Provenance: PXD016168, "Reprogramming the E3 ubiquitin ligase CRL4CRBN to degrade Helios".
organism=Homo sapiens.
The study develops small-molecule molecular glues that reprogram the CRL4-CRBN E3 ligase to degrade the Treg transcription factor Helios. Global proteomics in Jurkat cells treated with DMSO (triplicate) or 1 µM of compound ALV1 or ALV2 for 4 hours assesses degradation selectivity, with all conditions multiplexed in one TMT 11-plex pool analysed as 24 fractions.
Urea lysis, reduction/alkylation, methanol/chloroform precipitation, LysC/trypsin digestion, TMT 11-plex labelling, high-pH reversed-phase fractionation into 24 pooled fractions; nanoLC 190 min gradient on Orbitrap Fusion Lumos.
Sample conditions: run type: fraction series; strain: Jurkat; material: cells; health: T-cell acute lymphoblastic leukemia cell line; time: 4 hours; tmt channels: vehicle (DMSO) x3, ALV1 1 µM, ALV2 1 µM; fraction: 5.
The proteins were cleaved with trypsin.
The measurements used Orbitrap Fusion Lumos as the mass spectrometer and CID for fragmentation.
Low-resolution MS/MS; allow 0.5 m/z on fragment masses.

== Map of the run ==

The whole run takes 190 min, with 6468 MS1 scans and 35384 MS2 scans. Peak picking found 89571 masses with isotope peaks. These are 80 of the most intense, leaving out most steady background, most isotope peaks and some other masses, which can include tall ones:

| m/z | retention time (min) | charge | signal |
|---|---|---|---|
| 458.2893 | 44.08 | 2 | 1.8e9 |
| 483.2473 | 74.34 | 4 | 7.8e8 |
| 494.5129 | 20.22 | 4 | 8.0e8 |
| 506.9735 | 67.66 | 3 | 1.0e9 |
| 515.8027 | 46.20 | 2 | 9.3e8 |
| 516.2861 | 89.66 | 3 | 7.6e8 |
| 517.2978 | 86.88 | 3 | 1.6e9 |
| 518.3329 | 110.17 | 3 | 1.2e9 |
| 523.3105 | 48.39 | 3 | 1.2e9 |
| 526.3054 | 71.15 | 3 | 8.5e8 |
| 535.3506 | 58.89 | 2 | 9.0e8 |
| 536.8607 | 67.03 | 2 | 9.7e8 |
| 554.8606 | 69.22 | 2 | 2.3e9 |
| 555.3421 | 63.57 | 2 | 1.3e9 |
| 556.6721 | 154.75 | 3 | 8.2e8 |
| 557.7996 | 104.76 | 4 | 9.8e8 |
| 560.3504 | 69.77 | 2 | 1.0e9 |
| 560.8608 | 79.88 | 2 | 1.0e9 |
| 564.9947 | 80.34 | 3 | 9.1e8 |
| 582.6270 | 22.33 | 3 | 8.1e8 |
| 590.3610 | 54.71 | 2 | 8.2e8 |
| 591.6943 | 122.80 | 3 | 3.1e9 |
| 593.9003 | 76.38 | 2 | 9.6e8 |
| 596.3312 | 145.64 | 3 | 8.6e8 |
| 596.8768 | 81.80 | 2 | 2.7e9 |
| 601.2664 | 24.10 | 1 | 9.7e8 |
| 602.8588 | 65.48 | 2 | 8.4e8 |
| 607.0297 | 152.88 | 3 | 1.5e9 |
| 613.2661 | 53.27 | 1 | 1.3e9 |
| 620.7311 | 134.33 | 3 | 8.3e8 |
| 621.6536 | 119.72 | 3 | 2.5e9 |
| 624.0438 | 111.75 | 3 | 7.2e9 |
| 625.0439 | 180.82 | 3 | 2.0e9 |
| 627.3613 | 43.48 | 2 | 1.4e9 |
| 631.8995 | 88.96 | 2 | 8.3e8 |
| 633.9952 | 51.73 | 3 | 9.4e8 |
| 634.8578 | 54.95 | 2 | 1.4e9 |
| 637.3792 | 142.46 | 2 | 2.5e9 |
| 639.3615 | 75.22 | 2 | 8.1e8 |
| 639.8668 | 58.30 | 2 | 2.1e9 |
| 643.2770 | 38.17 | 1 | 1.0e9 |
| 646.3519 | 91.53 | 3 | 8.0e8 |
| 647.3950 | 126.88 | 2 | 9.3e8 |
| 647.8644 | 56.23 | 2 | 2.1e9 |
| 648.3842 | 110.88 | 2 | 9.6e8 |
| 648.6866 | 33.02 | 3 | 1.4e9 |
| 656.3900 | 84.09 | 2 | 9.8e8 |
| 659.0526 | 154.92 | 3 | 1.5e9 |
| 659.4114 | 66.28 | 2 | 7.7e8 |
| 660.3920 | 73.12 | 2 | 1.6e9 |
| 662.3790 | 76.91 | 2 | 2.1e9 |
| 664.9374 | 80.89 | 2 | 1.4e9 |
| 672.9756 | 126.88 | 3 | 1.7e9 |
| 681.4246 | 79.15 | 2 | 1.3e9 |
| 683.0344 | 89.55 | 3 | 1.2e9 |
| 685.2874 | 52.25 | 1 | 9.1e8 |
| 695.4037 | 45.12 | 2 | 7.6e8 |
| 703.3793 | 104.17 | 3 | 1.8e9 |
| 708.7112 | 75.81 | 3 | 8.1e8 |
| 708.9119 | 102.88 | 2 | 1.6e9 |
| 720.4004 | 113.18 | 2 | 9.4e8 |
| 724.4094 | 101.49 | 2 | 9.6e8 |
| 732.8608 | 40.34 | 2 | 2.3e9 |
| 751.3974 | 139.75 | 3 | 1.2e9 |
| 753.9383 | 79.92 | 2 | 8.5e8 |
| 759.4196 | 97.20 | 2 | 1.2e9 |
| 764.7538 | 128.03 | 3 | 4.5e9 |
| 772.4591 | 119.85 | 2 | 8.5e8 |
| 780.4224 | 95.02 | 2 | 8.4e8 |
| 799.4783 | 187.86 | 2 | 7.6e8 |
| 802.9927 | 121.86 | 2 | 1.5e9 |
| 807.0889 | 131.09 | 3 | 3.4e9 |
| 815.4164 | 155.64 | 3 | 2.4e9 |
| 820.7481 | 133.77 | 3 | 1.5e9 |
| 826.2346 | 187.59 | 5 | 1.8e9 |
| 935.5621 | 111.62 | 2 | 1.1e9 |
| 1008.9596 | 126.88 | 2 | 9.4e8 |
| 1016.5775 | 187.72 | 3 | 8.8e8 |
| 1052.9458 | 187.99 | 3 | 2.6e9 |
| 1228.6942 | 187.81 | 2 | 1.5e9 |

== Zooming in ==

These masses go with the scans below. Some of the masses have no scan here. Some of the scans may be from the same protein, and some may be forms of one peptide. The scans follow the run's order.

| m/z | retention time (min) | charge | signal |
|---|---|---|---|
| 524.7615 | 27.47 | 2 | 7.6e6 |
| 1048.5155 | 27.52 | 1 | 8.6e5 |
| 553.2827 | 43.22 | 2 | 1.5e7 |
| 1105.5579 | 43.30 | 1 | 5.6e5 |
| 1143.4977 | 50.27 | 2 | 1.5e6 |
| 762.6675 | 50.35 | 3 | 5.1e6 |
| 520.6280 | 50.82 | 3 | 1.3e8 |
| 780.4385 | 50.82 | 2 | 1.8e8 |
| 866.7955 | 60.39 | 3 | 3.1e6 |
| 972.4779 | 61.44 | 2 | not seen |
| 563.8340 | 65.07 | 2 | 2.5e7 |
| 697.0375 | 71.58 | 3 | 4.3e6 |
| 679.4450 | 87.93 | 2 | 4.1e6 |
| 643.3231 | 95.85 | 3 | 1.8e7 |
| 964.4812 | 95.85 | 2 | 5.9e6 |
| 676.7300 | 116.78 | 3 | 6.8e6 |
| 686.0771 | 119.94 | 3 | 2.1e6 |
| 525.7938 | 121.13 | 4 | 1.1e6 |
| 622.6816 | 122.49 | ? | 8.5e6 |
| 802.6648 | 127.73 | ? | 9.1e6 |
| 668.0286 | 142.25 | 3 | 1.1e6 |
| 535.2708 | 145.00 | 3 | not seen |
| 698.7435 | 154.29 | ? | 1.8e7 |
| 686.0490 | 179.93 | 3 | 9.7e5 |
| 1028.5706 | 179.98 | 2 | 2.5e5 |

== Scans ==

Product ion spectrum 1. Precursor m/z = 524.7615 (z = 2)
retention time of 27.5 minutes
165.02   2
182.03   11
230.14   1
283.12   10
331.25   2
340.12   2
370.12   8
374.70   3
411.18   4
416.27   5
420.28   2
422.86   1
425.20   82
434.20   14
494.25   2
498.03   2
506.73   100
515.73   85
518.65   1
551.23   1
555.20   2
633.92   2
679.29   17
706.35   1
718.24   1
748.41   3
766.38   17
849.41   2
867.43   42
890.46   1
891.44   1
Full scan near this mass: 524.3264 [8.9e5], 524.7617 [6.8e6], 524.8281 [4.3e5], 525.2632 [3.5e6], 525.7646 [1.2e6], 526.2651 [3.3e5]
Best match: [TMT6plex]-TYGQSTY
Confidence: secure
Peaks accounted for: y1 at 182.03; y2 at 283.12; y3 at 370.12; y4 at 498.03; b2 at 494.25; b3 at 551.23; b4 at 679.29; b5 at 766.38; b6 at 867.43; y1-NH3 at 165.02; b5-H2O at 748.41; b6-H2O at 849.41; precursor-H2O^2+ at 515.73

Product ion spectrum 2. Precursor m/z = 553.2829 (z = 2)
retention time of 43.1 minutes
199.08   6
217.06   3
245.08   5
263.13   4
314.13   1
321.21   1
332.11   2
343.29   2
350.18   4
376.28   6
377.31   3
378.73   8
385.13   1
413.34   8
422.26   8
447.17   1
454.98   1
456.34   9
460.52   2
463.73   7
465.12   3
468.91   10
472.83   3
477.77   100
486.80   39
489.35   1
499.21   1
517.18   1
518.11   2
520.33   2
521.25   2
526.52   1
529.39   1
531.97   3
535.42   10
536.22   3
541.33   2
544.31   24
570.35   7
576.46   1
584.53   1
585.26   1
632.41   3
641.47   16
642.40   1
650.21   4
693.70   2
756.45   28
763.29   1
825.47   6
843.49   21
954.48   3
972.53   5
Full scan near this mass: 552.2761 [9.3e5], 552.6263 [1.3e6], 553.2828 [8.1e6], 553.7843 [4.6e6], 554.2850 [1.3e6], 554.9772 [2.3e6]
Best match: [TMT6plex]-IINADSED
Confidence: secure
Peaks accounted for: y2 at 263.13; y3 at 350.18; y4 at 465.12; y6 at 650.21; b1 at 343.29; b2 at 456.34; b3 at 570.35; b4 at 641.47; b5 at 756.45; b6 at 843.49; b7 at 972.53; y2-H2O at 245.08; y3-H2O at 332.11; b6-H2O at 825.47; b7-H2O at 954.48; precursor-H2O^2+ at 544.31; b4 13C at 642.40

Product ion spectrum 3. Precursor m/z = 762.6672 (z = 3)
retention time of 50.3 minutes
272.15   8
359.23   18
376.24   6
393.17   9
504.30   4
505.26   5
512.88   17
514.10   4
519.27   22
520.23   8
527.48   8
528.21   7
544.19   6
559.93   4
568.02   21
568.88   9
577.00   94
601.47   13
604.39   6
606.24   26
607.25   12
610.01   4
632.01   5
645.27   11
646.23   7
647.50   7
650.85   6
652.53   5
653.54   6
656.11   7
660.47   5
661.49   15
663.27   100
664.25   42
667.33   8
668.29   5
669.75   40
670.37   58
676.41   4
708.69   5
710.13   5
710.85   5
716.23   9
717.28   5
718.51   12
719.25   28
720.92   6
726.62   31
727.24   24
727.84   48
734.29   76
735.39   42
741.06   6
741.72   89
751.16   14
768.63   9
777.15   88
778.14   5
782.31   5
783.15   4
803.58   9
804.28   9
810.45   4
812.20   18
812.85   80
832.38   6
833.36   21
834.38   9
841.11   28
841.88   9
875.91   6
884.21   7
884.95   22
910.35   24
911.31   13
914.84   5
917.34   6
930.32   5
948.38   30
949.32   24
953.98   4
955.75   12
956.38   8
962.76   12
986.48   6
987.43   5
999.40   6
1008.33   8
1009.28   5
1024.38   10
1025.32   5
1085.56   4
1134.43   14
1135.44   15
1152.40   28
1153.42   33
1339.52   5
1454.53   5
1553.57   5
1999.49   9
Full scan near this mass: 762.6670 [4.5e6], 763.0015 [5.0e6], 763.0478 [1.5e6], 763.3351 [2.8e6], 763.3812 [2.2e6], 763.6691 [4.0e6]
Best match: [TMT6plex]-YGGC[Carbamidomethyl]DQNQWDVAGSC[Carbamidomethyl]SPR
Confidence: secure
Peaks accounted for: y2 at 272.15; y3 at 359.23; y4 at 519.27; y5 at 606.24; y6 at 663.27; y7 at 734.29; y8 at 833.36; y9 at 948.38; y10 at 1134.43; y10^2+ at 568.02; y11^2+ at 632.01; y14^2+ at 810.45; b1 at 393.17; b4 at 667.33; b5 at 782.31; b6 at 910.35; b7 at 1024.38; b7^2+ at 512.88; b8 at 1152.40; b8^2+ at 577.00; b9^2+ at 669.75; b10^2+ at 727.24; b11^2+ at 777.15; b12^2+ at 812.85; b13^2+ at 841.11; b16^2+ at 1008.33; y6-H2O at 645.27; y7-H2O at 716.23; b8-NH3 at 1135.44; b10-H2O^2+ at 718.51; b12-H2O^2+ at 803.58; y4 13C at 520.23; y5 13C at 607.25; y6 13C at 664.25; b4 13C at 668.29; y7 13C at 735.39; y8 13C at 834.38; b6 13C at 911.31; b7 13C at 1025.32

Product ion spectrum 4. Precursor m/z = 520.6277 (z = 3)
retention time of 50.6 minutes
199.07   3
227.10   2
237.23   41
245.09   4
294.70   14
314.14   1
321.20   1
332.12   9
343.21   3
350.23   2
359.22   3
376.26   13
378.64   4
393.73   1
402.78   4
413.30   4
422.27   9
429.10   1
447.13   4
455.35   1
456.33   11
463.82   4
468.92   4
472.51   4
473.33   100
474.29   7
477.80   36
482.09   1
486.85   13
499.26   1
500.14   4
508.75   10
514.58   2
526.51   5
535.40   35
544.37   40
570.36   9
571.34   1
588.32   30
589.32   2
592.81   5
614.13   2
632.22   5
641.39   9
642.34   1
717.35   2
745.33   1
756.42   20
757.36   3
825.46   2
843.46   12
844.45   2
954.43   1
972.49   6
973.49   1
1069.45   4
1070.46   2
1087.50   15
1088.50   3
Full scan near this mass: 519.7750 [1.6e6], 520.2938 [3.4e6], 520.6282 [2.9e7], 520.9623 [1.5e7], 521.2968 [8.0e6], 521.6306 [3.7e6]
Compared with scan 2, this peptide measures about 454.31 Da heavier. The peaks in common include scan 2's b1, b2, b3, b4, b5, b6 and b7.
Best match: [TMT6plex]-IINADSEDPK[TMT6plex]
Confidence: secure
Peaks accounted for: y1 at 376.26; y2 at 473.33; y2^2+ at 237.23; y3 at 588.32; y3^2+ at 294.70; y5^2+ at 402.78; b1 at 343.21; b2 at 456.33; b3 at 570.36; b4 at 641.39; b5 at 756.42; b5^2+ at 378.64; b6 at 843.46; b6^2+ at 422.27; b7 at 972.49; b8 at 1087.50; b8^2+ at 544.37; b9^2+ at 592.81; b6-H2O at 825.46; b6-H2O^2+ at 413.30; b7-H2O^2+ at 477.80; b8-H2O at 1069.45; b8-H2O^2+ at 535.40; b7^2+ or y7-H2O^2+ at 486.85; precursor-H2O^3+ at 514.58; y2 13C at 474.29; b3 13C at 571.34; y3 13C at 589.32; b4 13C at 642.34; b5 13C at 757.36; b6 13C at 844.45; b7 13C at 973.49; b8 13C at 1088.50

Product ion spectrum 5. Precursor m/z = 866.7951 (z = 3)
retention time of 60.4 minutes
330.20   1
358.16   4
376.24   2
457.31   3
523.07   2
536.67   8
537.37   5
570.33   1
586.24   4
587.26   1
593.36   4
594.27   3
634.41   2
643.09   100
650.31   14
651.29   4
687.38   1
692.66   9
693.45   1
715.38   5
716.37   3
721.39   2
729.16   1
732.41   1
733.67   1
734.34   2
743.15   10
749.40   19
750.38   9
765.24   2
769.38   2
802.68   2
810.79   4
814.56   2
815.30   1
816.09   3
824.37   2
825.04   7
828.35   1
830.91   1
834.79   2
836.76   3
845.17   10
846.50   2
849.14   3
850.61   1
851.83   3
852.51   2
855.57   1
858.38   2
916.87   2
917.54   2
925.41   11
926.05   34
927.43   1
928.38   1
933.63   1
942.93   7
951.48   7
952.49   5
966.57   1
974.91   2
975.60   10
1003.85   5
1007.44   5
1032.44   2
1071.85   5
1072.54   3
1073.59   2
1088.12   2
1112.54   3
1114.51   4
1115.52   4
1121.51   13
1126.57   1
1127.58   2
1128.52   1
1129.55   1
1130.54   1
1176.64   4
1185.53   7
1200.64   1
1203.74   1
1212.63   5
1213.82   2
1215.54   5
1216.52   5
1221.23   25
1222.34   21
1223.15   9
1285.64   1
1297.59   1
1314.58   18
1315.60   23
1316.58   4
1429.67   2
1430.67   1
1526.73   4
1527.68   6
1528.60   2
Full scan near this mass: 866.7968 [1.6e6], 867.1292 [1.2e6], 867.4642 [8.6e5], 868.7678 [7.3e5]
Best match: [TMT6plex]-QVEEK[TMT6plex]PDVTYSDVGGC[Carbamidomethyl]K[TMT6plex]
Confidence: secure
Peaks accounted for: y3 at 593.36; y4 at 650.31; y5 at 749.40; y7 at 951.48; y8 at 1114.51; y9 at 1215.54; y10 at 1314.58; y11 at 1429.67; y12 at 1526.73; y16^2+ at 1121.51; b2 at 457.31; b3 at 586.24; b5 at 1072.54; b5^2+ at 536.67; b7^2+ at 643.09; b8^2+ at 692.66; b9^2+ at 743.15; b10^2+ at 824.37; b12^2+ at 925.41; b3 13C at 587.26; y4 13C at 651.29; y5 13C at 750.38; y7 13C at 952.49; b5 13C at 1073.59; y11 13C at 1430.67

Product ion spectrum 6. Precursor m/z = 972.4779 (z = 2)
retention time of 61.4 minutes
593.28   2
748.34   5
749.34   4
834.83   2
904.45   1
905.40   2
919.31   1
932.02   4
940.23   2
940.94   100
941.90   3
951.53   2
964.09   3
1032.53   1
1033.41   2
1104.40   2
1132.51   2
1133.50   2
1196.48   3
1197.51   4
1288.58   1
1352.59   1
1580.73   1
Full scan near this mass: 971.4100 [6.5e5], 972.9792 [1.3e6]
Best match: [TMT6plex]-AYETM[Oxidation]AGAGVPFSANGR
Confidence: probable
Peaks accounted for: y7 at 748.34; b3 at 593.28; b10 at 1196.48; b14-H2O at 1580.73

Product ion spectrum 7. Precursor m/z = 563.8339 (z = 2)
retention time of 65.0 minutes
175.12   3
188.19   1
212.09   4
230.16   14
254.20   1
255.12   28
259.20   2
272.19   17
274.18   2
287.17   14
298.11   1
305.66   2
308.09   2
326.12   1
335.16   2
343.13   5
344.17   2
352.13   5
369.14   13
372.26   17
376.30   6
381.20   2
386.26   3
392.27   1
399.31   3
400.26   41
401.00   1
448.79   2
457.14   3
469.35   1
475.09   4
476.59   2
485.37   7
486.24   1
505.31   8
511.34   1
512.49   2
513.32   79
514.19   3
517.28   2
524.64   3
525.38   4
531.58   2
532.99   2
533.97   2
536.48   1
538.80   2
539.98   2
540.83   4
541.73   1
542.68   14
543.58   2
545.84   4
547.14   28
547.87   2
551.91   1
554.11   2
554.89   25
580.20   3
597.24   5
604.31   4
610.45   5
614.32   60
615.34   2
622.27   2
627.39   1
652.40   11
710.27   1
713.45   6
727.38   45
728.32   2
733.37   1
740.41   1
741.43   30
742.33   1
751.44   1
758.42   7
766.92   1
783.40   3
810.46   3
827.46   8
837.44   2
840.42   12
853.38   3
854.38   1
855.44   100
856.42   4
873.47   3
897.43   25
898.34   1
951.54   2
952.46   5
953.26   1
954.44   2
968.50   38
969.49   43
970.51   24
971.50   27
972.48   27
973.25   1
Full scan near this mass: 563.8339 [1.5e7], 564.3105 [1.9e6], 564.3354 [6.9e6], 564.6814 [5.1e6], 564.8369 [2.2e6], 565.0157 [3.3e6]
Best match: [TMT6plex]-GILPMNPR
Confidence: secure
Peaks accounted for: y1 at 175.12; y2 at 272.19; y3 at 386.26; y5 at 614.32; y6 at 727.38; y7 at 840.42; b1 at 287.17; b2 at 400.26; b3 at 513.32; b4 at 610.45; b5 at 741.43; b6 at 855.44; b7 at 952.46; y2-NH3 at 255.12; y3-NH3 at 369.14; y5-NH3 at 597.24; b6-H2O at 837.44; a2 at 372.26; a3 at 485.37; a5 at 713.45; a6 at 827.46; precursor-H2O^2+ at 554.89; b3 13C at 514.19; y5 13C at 615.34; y6 13C at 728.32; b5 13C at 742.33; b6 13C at 856.42; b7 13C at 953.26

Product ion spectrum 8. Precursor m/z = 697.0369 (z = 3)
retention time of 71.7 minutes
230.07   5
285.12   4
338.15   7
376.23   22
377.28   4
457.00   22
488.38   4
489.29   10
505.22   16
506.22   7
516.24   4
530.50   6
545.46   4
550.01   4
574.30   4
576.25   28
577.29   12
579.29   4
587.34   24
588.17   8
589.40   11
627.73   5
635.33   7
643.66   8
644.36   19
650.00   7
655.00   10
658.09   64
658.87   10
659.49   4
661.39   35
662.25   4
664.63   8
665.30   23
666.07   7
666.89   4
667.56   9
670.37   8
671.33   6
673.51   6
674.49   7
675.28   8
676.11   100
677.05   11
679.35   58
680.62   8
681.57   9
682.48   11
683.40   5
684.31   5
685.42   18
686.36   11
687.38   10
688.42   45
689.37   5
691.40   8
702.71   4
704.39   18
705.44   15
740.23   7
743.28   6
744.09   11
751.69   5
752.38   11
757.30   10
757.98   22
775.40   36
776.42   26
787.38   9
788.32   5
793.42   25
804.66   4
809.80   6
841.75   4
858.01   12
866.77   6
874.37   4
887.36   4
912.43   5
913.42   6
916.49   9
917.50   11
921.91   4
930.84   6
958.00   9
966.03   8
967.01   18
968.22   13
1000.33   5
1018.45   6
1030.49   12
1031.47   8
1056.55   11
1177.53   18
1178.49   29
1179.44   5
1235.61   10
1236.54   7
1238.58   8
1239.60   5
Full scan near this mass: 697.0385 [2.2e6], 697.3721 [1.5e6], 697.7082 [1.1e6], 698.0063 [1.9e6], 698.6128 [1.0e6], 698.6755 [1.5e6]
Best match: [TMT6plex]-IEDTVENFHAQAEK[TMT6plex]
Confidence: secure
Peaks accounted for: y1 at 376.23; y2 at 505.22; y3 at 576.25; y4 at 704.39; y5 at 775.40; y6 at 912.43; y7^2+ at 530.50; y11^2+ at 752.38; b4 at 688.42; b5 at 787.38; b6 at 916.49; b7 at 1030.49; b8 at 1177.53; b8^2+ at 589.40; b9^2+ at 658.09; b4-H2O at 670.37; b3 or y8^2+ at 587.34; b11^2+ or y5-H2O at 757.30; y1 13C at 377.28; y2 13C at 506.22; y3 13C at 577.29; b4 13C at 689.37; b5 13C at 788.32; b7 13C at 1031.47

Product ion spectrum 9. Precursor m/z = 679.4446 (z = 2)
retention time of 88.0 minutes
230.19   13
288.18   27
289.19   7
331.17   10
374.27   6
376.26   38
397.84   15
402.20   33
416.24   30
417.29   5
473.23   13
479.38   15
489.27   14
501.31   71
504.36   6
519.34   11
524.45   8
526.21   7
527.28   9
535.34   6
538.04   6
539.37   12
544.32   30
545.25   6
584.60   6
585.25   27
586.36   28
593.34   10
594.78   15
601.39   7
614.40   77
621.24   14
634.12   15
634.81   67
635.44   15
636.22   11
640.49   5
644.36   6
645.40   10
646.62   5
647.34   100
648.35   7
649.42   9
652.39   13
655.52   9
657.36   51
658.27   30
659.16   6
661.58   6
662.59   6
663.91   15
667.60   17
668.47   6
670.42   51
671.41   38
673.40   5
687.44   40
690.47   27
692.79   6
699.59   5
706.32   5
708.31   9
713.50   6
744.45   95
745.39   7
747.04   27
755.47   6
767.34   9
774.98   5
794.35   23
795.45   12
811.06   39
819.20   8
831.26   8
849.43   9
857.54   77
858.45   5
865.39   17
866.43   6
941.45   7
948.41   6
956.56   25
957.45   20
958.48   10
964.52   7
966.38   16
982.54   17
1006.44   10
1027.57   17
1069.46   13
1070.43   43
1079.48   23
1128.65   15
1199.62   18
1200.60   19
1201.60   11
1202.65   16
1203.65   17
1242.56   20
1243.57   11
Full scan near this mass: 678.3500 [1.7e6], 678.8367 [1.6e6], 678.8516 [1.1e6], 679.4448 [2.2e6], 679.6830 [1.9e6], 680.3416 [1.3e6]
Best match: [TMT6plex]-TAVLGPTLK[TMT6plex]
Confidence: secure
Peaks accounted for: y1 at 376.26; y2 at 489.27; y4 at 687.44; y5 at 744.45; y6 at 857.54; y7 at 956.56; y8 at 1027.57; b1 at 331.17; b2 at 402.20; b3 at 501.31; b4 at 614.40; b8 at 982.54; b8-H2O at 964.52; a2 at 374.27; a3 at 473.23; a4 at 586.36; precursor-H2O^2+ at 670.42; y5 13C at 745.39; y6 13C at 858.45

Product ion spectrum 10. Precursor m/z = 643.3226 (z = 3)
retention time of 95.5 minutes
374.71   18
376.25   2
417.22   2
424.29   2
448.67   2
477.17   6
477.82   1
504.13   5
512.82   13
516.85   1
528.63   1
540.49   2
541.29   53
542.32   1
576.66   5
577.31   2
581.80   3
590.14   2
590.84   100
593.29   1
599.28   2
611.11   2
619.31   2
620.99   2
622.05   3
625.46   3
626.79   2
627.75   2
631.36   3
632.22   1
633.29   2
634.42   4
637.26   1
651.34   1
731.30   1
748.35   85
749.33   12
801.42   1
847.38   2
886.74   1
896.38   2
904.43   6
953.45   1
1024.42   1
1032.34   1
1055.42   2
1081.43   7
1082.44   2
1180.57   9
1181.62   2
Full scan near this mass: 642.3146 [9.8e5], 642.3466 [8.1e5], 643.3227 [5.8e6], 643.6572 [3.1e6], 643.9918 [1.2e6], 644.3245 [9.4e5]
Best match: [TMT6plex]-AYETMAGAGVPFSANGR
Confidence: secure
Peaks accounted for: y5 at 504.13; y7 at 748.35; y7^2+ at 374.71; y8 at 847.38; y9 at 904.43; b7^2+ at 477.17; b8^2+ at 512.82; b9 at 1081.43; b9^2+ at 541.29; b10 at 1180.57; b10^2+ at 590.84; b10-H2O^2+ at 581.80; y7 13C at 749.33; b9 13C at 1082.44; b10 13C at 1181.62

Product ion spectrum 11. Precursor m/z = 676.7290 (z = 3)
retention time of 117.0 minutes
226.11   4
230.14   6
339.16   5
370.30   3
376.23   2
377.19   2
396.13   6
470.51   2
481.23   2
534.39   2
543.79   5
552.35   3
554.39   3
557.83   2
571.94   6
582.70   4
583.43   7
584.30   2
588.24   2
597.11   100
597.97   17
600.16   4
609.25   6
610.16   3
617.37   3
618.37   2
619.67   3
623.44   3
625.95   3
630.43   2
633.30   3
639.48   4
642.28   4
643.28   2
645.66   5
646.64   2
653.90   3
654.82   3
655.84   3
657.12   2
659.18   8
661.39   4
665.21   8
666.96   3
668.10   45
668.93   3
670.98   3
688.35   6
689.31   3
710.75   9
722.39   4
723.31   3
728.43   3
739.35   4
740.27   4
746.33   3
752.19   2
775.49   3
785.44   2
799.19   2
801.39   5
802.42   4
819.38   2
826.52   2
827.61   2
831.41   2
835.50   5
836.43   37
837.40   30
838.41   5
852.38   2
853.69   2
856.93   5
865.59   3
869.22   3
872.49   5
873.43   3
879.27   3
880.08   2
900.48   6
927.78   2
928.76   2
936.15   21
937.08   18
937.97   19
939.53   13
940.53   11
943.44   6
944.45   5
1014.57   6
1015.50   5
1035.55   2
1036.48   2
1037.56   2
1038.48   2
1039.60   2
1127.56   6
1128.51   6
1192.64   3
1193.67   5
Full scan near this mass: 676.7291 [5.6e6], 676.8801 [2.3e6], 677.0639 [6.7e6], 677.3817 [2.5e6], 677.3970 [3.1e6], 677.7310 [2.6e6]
Best match: [TMT6plex]-SYELLK[TMT6plex]PPPIC[Carbamidomethyl]PR
Confidence: secure
Peaks accounted for: y5 at 642.28; y6 at 739.35; y7 at 836.43; y8 at 1193.67; y9^2+ at 653.90; y10^2+ at 710.75; b3 at 609.25; b5 at 835.50; b6 at 1192.64; b6^2+ at 597.11; b3 13C at 610.16; y5 13C at 643.28

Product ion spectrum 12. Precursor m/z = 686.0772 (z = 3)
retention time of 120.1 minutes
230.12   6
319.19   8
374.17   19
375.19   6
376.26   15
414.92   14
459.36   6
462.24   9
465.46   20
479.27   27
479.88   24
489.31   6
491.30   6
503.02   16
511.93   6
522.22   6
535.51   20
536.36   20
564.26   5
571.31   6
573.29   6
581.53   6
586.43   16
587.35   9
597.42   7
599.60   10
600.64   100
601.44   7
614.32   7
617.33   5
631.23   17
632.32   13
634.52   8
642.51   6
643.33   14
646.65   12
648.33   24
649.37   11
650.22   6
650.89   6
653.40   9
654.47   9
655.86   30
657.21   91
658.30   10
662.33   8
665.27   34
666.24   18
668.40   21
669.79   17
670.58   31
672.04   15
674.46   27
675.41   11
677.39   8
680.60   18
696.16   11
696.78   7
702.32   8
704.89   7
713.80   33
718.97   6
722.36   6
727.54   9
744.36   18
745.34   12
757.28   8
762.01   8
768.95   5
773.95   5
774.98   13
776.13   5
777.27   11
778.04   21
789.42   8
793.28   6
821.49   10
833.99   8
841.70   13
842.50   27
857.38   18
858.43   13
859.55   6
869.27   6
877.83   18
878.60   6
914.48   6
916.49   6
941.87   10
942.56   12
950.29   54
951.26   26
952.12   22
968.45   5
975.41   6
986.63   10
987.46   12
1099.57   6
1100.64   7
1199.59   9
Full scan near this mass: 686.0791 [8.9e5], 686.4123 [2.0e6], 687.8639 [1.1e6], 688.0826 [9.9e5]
Best match: [TMT6plex]-K[TMT6plex]LQELELLQEAQR
Confidence: secure
Peaks accounted for: y3 at 374.17; y5 at 631.23; y6 at 744.36; y7 at 857.38; y8 at 986.63; y9 at 1099.57; b3^2+ at 414.92; b4^2+ at 479.27; b6 at 1199.59; b6^2+ at 600.64; b7^2+ at 657.21; b8^2+ at 713.80; b10^2+ at 842.50; b11^2+ at 877.83; b12^2+ at 941.87; y3 13C at 375.19

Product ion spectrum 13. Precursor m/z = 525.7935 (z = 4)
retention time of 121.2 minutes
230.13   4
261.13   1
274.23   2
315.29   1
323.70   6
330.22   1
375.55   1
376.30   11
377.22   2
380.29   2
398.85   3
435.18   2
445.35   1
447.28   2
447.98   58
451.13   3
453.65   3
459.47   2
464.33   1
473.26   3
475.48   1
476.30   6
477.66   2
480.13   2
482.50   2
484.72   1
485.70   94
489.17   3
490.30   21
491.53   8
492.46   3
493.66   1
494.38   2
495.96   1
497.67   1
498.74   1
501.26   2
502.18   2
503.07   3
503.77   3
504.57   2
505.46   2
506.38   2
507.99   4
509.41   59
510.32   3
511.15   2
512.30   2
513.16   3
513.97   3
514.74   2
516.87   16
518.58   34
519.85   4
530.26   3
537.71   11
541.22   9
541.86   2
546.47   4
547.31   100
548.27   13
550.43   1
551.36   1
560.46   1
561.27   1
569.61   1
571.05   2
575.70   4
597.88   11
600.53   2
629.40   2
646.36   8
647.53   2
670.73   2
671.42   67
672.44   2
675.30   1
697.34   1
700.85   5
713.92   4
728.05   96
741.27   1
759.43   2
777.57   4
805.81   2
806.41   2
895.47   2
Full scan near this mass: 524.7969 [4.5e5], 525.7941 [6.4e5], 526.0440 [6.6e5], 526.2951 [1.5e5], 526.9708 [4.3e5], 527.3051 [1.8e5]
Best match: [TMT6plex]-DHADSNIVIM[Oxidation]LVGNK[TMT6plex]
Confidence: secure
Peaks accounted for: y1 at 376.30; y2 at 490.30; y3 at 547.31; y4 at 646.36; y5 at 759.43; b8^2+ at 541.22; b9^2+ at 597.88; b10^2+ at 671.42; b11^2+ at 728.05; b12^2+ at 777.57; y4-NH3 at 629.40; y1 13C at 377.22; y3 13C at 548.27; y4 13C at 647.53

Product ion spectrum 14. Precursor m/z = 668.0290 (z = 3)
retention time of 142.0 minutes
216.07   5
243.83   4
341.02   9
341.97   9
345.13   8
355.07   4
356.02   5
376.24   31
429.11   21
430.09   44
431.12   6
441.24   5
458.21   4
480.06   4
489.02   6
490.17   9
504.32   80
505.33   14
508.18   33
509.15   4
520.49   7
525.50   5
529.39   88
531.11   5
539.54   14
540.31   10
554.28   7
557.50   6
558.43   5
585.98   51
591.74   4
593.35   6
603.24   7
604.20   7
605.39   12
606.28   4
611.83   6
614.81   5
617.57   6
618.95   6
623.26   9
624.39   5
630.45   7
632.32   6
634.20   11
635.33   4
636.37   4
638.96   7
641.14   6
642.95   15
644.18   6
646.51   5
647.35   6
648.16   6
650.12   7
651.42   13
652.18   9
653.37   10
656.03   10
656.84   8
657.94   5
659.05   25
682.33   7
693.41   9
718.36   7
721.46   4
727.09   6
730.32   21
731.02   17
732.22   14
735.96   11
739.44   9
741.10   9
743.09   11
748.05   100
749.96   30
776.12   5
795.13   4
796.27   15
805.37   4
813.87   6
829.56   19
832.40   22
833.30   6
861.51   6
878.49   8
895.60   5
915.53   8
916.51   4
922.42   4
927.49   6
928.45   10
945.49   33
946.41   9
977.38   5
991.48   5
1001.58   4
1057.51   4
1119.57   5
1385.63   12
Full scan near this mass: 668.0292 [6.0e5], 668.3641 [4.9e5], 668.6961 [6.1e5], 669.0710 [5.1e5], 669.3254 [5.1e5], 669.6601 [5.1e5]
Best match: NTEYPLNLPVEDIQK[TMT6plex]
Confidence: secure
Peaks accounted for: y1 at 376.24; y2 at 504.32; y5 at 861.51; y7 at 1057.51; y7^2+ at 529.39; y8^2+ at 585.98; y9^2+ at 642.95; y11^2+ at 748.05; y12^2+ at 829.56; b2 at 216.07; b3 at 345.13; b4 at 508.18; b5 at 605.39; b6 at 718.36; b7 at 832.40; b8 at 945.49; b12 at 1385.63; b12^2+ at 693.41; b13^2+ at 749.96; b14^2+ at 813.87; b4-H2O at 490.17; b8-H2O at 927.49; b8-NH3 at 928.45; b13-H2O^2+ at 741.10; y2 13C at 505.33; b4 13C at 509.15; b5 13C at 606.28; b7 13C at 833.30; b8 13C at 946.41

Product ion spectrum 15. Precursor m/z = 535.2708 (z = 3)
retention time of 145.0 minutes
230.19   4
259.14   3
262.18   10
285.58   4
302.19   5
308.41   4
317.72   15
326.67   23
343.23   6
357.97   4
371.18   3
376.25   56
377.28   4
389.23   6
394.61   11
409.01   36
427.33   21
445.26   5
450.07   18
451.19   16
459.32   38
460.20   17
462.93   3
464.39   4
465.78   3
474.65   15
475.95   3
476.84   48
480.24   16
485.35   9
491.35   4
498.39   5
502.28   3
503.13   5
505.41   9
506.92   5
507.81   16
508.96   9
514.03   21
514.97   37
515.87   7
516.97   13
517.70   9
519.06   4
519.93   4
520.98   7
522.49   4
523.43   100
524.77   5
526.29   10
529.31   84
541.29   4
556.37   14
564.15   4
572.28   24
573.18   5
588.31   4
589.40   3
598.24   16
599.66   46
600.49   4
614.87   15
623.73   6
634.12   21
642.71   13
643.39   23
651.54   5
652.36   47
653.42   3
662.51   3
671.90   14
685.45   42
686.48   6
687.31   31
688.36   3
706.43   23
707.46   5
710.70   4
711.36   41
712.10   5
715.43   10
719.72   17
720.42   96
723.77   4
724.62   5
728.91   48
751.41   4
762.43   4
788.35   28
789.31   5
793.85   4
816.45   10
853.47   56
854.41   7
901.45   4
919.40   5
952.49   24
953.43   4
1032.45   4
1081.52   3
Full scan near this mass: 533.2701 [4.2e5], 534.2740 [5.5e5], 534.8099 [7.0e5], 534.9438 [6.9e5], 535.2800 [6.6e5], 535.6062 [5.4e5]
Best match: [TMT6plex]-ALAAEMTDYFSR
Confidence: secure
Peaks accounted for: y2 at 262.18; y4 at 572.28; y5 at 687.31; y6 at 788.35; y6^2+ at 394.61; y7 at 919.40; y8^2+ at 524.77; y11^2+ at 652.36; b3 at 485.35; b4 at 556.37; b5 at 685.45; b6 at 816.45; b6^2+ at 409.01; b7^2+ at 459.32; b8 at 1032.45; b8^2+ at 516.97; b9^2+ at 598.24; b10^2+ at 671.90; b11^2+ at 715.43; y11-H2O^2+ at 643.39; b8-H2O^2+ at 507.81; b11-H2O^2+ at 706.43; precursor-H2O^3+ at 529.31; y4 13C at 573.18; b5 13C at 686.48; y5 13C at 688.36; y6 13C at 789.31

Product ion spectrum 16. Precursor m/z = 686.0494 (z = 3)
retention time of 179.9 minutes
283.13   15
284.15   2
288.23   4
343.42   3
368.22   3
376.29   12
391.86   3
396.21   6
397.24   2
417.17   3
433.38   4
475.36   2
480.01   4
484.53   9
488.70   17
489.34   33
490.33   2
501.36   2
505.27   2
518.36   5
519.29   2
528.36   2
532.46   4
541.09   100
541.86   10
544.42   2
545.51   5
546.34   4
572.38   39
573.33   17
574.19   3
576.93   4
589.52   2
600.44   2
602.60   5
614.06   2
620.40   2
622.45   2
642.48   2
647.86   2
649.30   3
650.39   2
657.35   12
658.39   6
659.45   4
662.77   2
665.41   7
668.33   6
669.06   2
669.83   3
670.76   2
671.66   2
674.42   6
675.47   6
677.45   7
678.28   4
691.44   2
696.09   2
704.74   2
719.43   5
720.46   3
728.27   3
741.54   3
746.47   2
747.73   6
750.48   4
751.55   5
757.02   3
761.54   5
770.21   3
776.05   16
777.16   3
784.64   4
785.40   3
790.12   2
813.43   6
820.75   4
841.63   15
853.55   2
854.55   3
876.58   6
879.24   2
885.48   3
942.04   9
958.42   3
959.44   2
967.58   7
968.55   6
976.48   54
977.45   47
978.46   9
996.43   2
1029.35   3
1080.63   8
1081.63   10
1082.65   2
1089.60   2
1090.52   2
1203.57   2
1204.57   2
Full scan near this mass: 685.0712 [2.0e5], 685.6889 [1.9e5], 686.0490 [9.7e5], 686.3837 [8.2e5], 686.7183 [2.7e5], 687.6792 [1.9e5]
Best match: [TMT6plex]-GLTAIPANLPETMTEIR
Confidence: secure
Peaks accounted for: y2 at 288.23; y3 at 417.17; y4 at 518.36; y5 at 649.30; y6 at 750.48; y8 at 976.48; y8^2+ at 488.70; y9 at 1089.60; y10 at 1203.57; b4 at 572.38; b7 at 853.55; b8 at 967.58; b8^2+ at 484.53; b9 at 1080.63; b9^2+ at 541.09; a5 at 657.35; y4 13C at 519.29; b4 13C at 573.33

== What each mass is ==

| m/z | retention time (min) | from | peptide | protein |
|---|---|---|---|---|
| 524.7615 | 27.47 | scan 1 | [TMT6plex]-TYGQSTY | PSMC2 |
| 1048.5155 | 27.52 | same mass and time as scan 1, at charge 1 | [TMT6plex]-TYGQSTY | PSMC2 |
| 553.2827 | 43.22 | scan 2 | [TMT6plex]-IINADSED | PSMC2 |
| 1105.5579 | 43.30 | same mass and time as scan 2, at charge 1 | [TMT6plex]-IINADSED | PSMC2 |
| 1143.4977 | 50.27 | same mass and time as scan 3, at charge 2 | [TMT6plex]-YGGC[Carbamidomethyl]DQNQWDVAGSC[Carbamidomethyl]SPR | METTL17 |
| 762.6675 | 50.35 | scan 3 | [TMT6plex]-YGGC[Carbamidomethyl]DQNQWDVAGSC[Carbamidomethyl]SPR | METTL17 |
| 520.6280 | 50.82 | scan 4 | [TMT6plex]-IINADSEDPK[TMT6plex] | PSMC2 |
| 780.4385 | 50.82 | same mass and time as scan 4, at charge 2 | [TMT6plex]-IINADSEDPK[TMT6plex] | PSMC2 |
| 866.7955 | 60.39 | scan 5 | [TMT6plex]-QVEEK[TMT6plex]PDVTYSDVGGC[Carbamidomethyl]K[TMT6plex] | PSMC2 |
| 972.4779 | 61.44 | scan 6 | [TMT6plex]-AYETM[Oxidation]AGAGVPFSANGR | MTA2 |
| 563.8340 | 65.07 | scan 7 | [TMT6plex]-GILPMNPR | CNOT2 |
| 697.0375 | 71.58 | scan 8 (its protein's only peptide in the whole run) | [TMT6plex]-IEDTVENFHAQAEK[TMT6plex] | SLF1 (rests on one peptide) |
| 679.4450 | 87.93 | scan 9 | [TMT6plex]-TAVLGPTLK[TMT6plex] | ZNF518A |
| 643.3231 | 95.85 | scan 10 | [TMT6plex]-AYETMAGAGVPFSANGR | MTA2 |
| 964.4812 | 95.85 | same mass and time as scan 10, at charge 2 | [TMT6plex]-AYETMAGAGVPFSANGR | MTA2 |
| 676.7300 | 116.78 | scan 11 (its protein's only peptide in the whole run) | [TMT6plex]-SYELLK[TMT6plex]PPPIC[Carbamidomethyl]PR | IKZF3 (rests on one peptide) |
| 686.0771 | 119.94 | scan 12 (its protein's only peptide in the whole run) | [TMT6plex]-K[TMT6plex]LQELELLQEAQR | DEF6 (rests on one peptide) |
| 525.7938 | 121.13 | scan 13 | [TMT6plex]-DHADSNIVIM[Oxidation]LVGNK[TMT6plex] | RAB11B (or a close relative) |
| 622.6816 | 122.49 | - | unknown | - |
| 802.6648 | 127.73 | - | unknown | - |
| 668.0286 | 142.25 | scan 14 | NTEYPLNLPVEDIQK[TMT6plex] | MORC3 |
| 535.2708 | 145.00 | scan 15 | [TMT6plex]-ALAAEMTDYFSR | ASCC3 |
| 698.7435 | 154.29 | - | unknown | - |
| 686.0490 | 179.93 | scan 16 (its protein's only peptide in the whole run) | [TMT6plex]-GLTAIPANLPETMTEIR | SLIT1 (rests on one peptide) |
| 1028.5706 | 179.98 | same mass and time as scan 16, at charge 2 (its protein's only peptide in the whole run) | [TMT6plex]-GLTAIPANLPETMTEIR | SLIT1 (rests on one peptide) |

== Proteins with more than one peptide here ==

- Scans 1, 2, 4 and 5: 4 peptides of 26S proteasome regulatory subunit 7 (PSMC2, P35998). These scans cover residues 35-41, 101-110 and 165-181 of its 433 residues.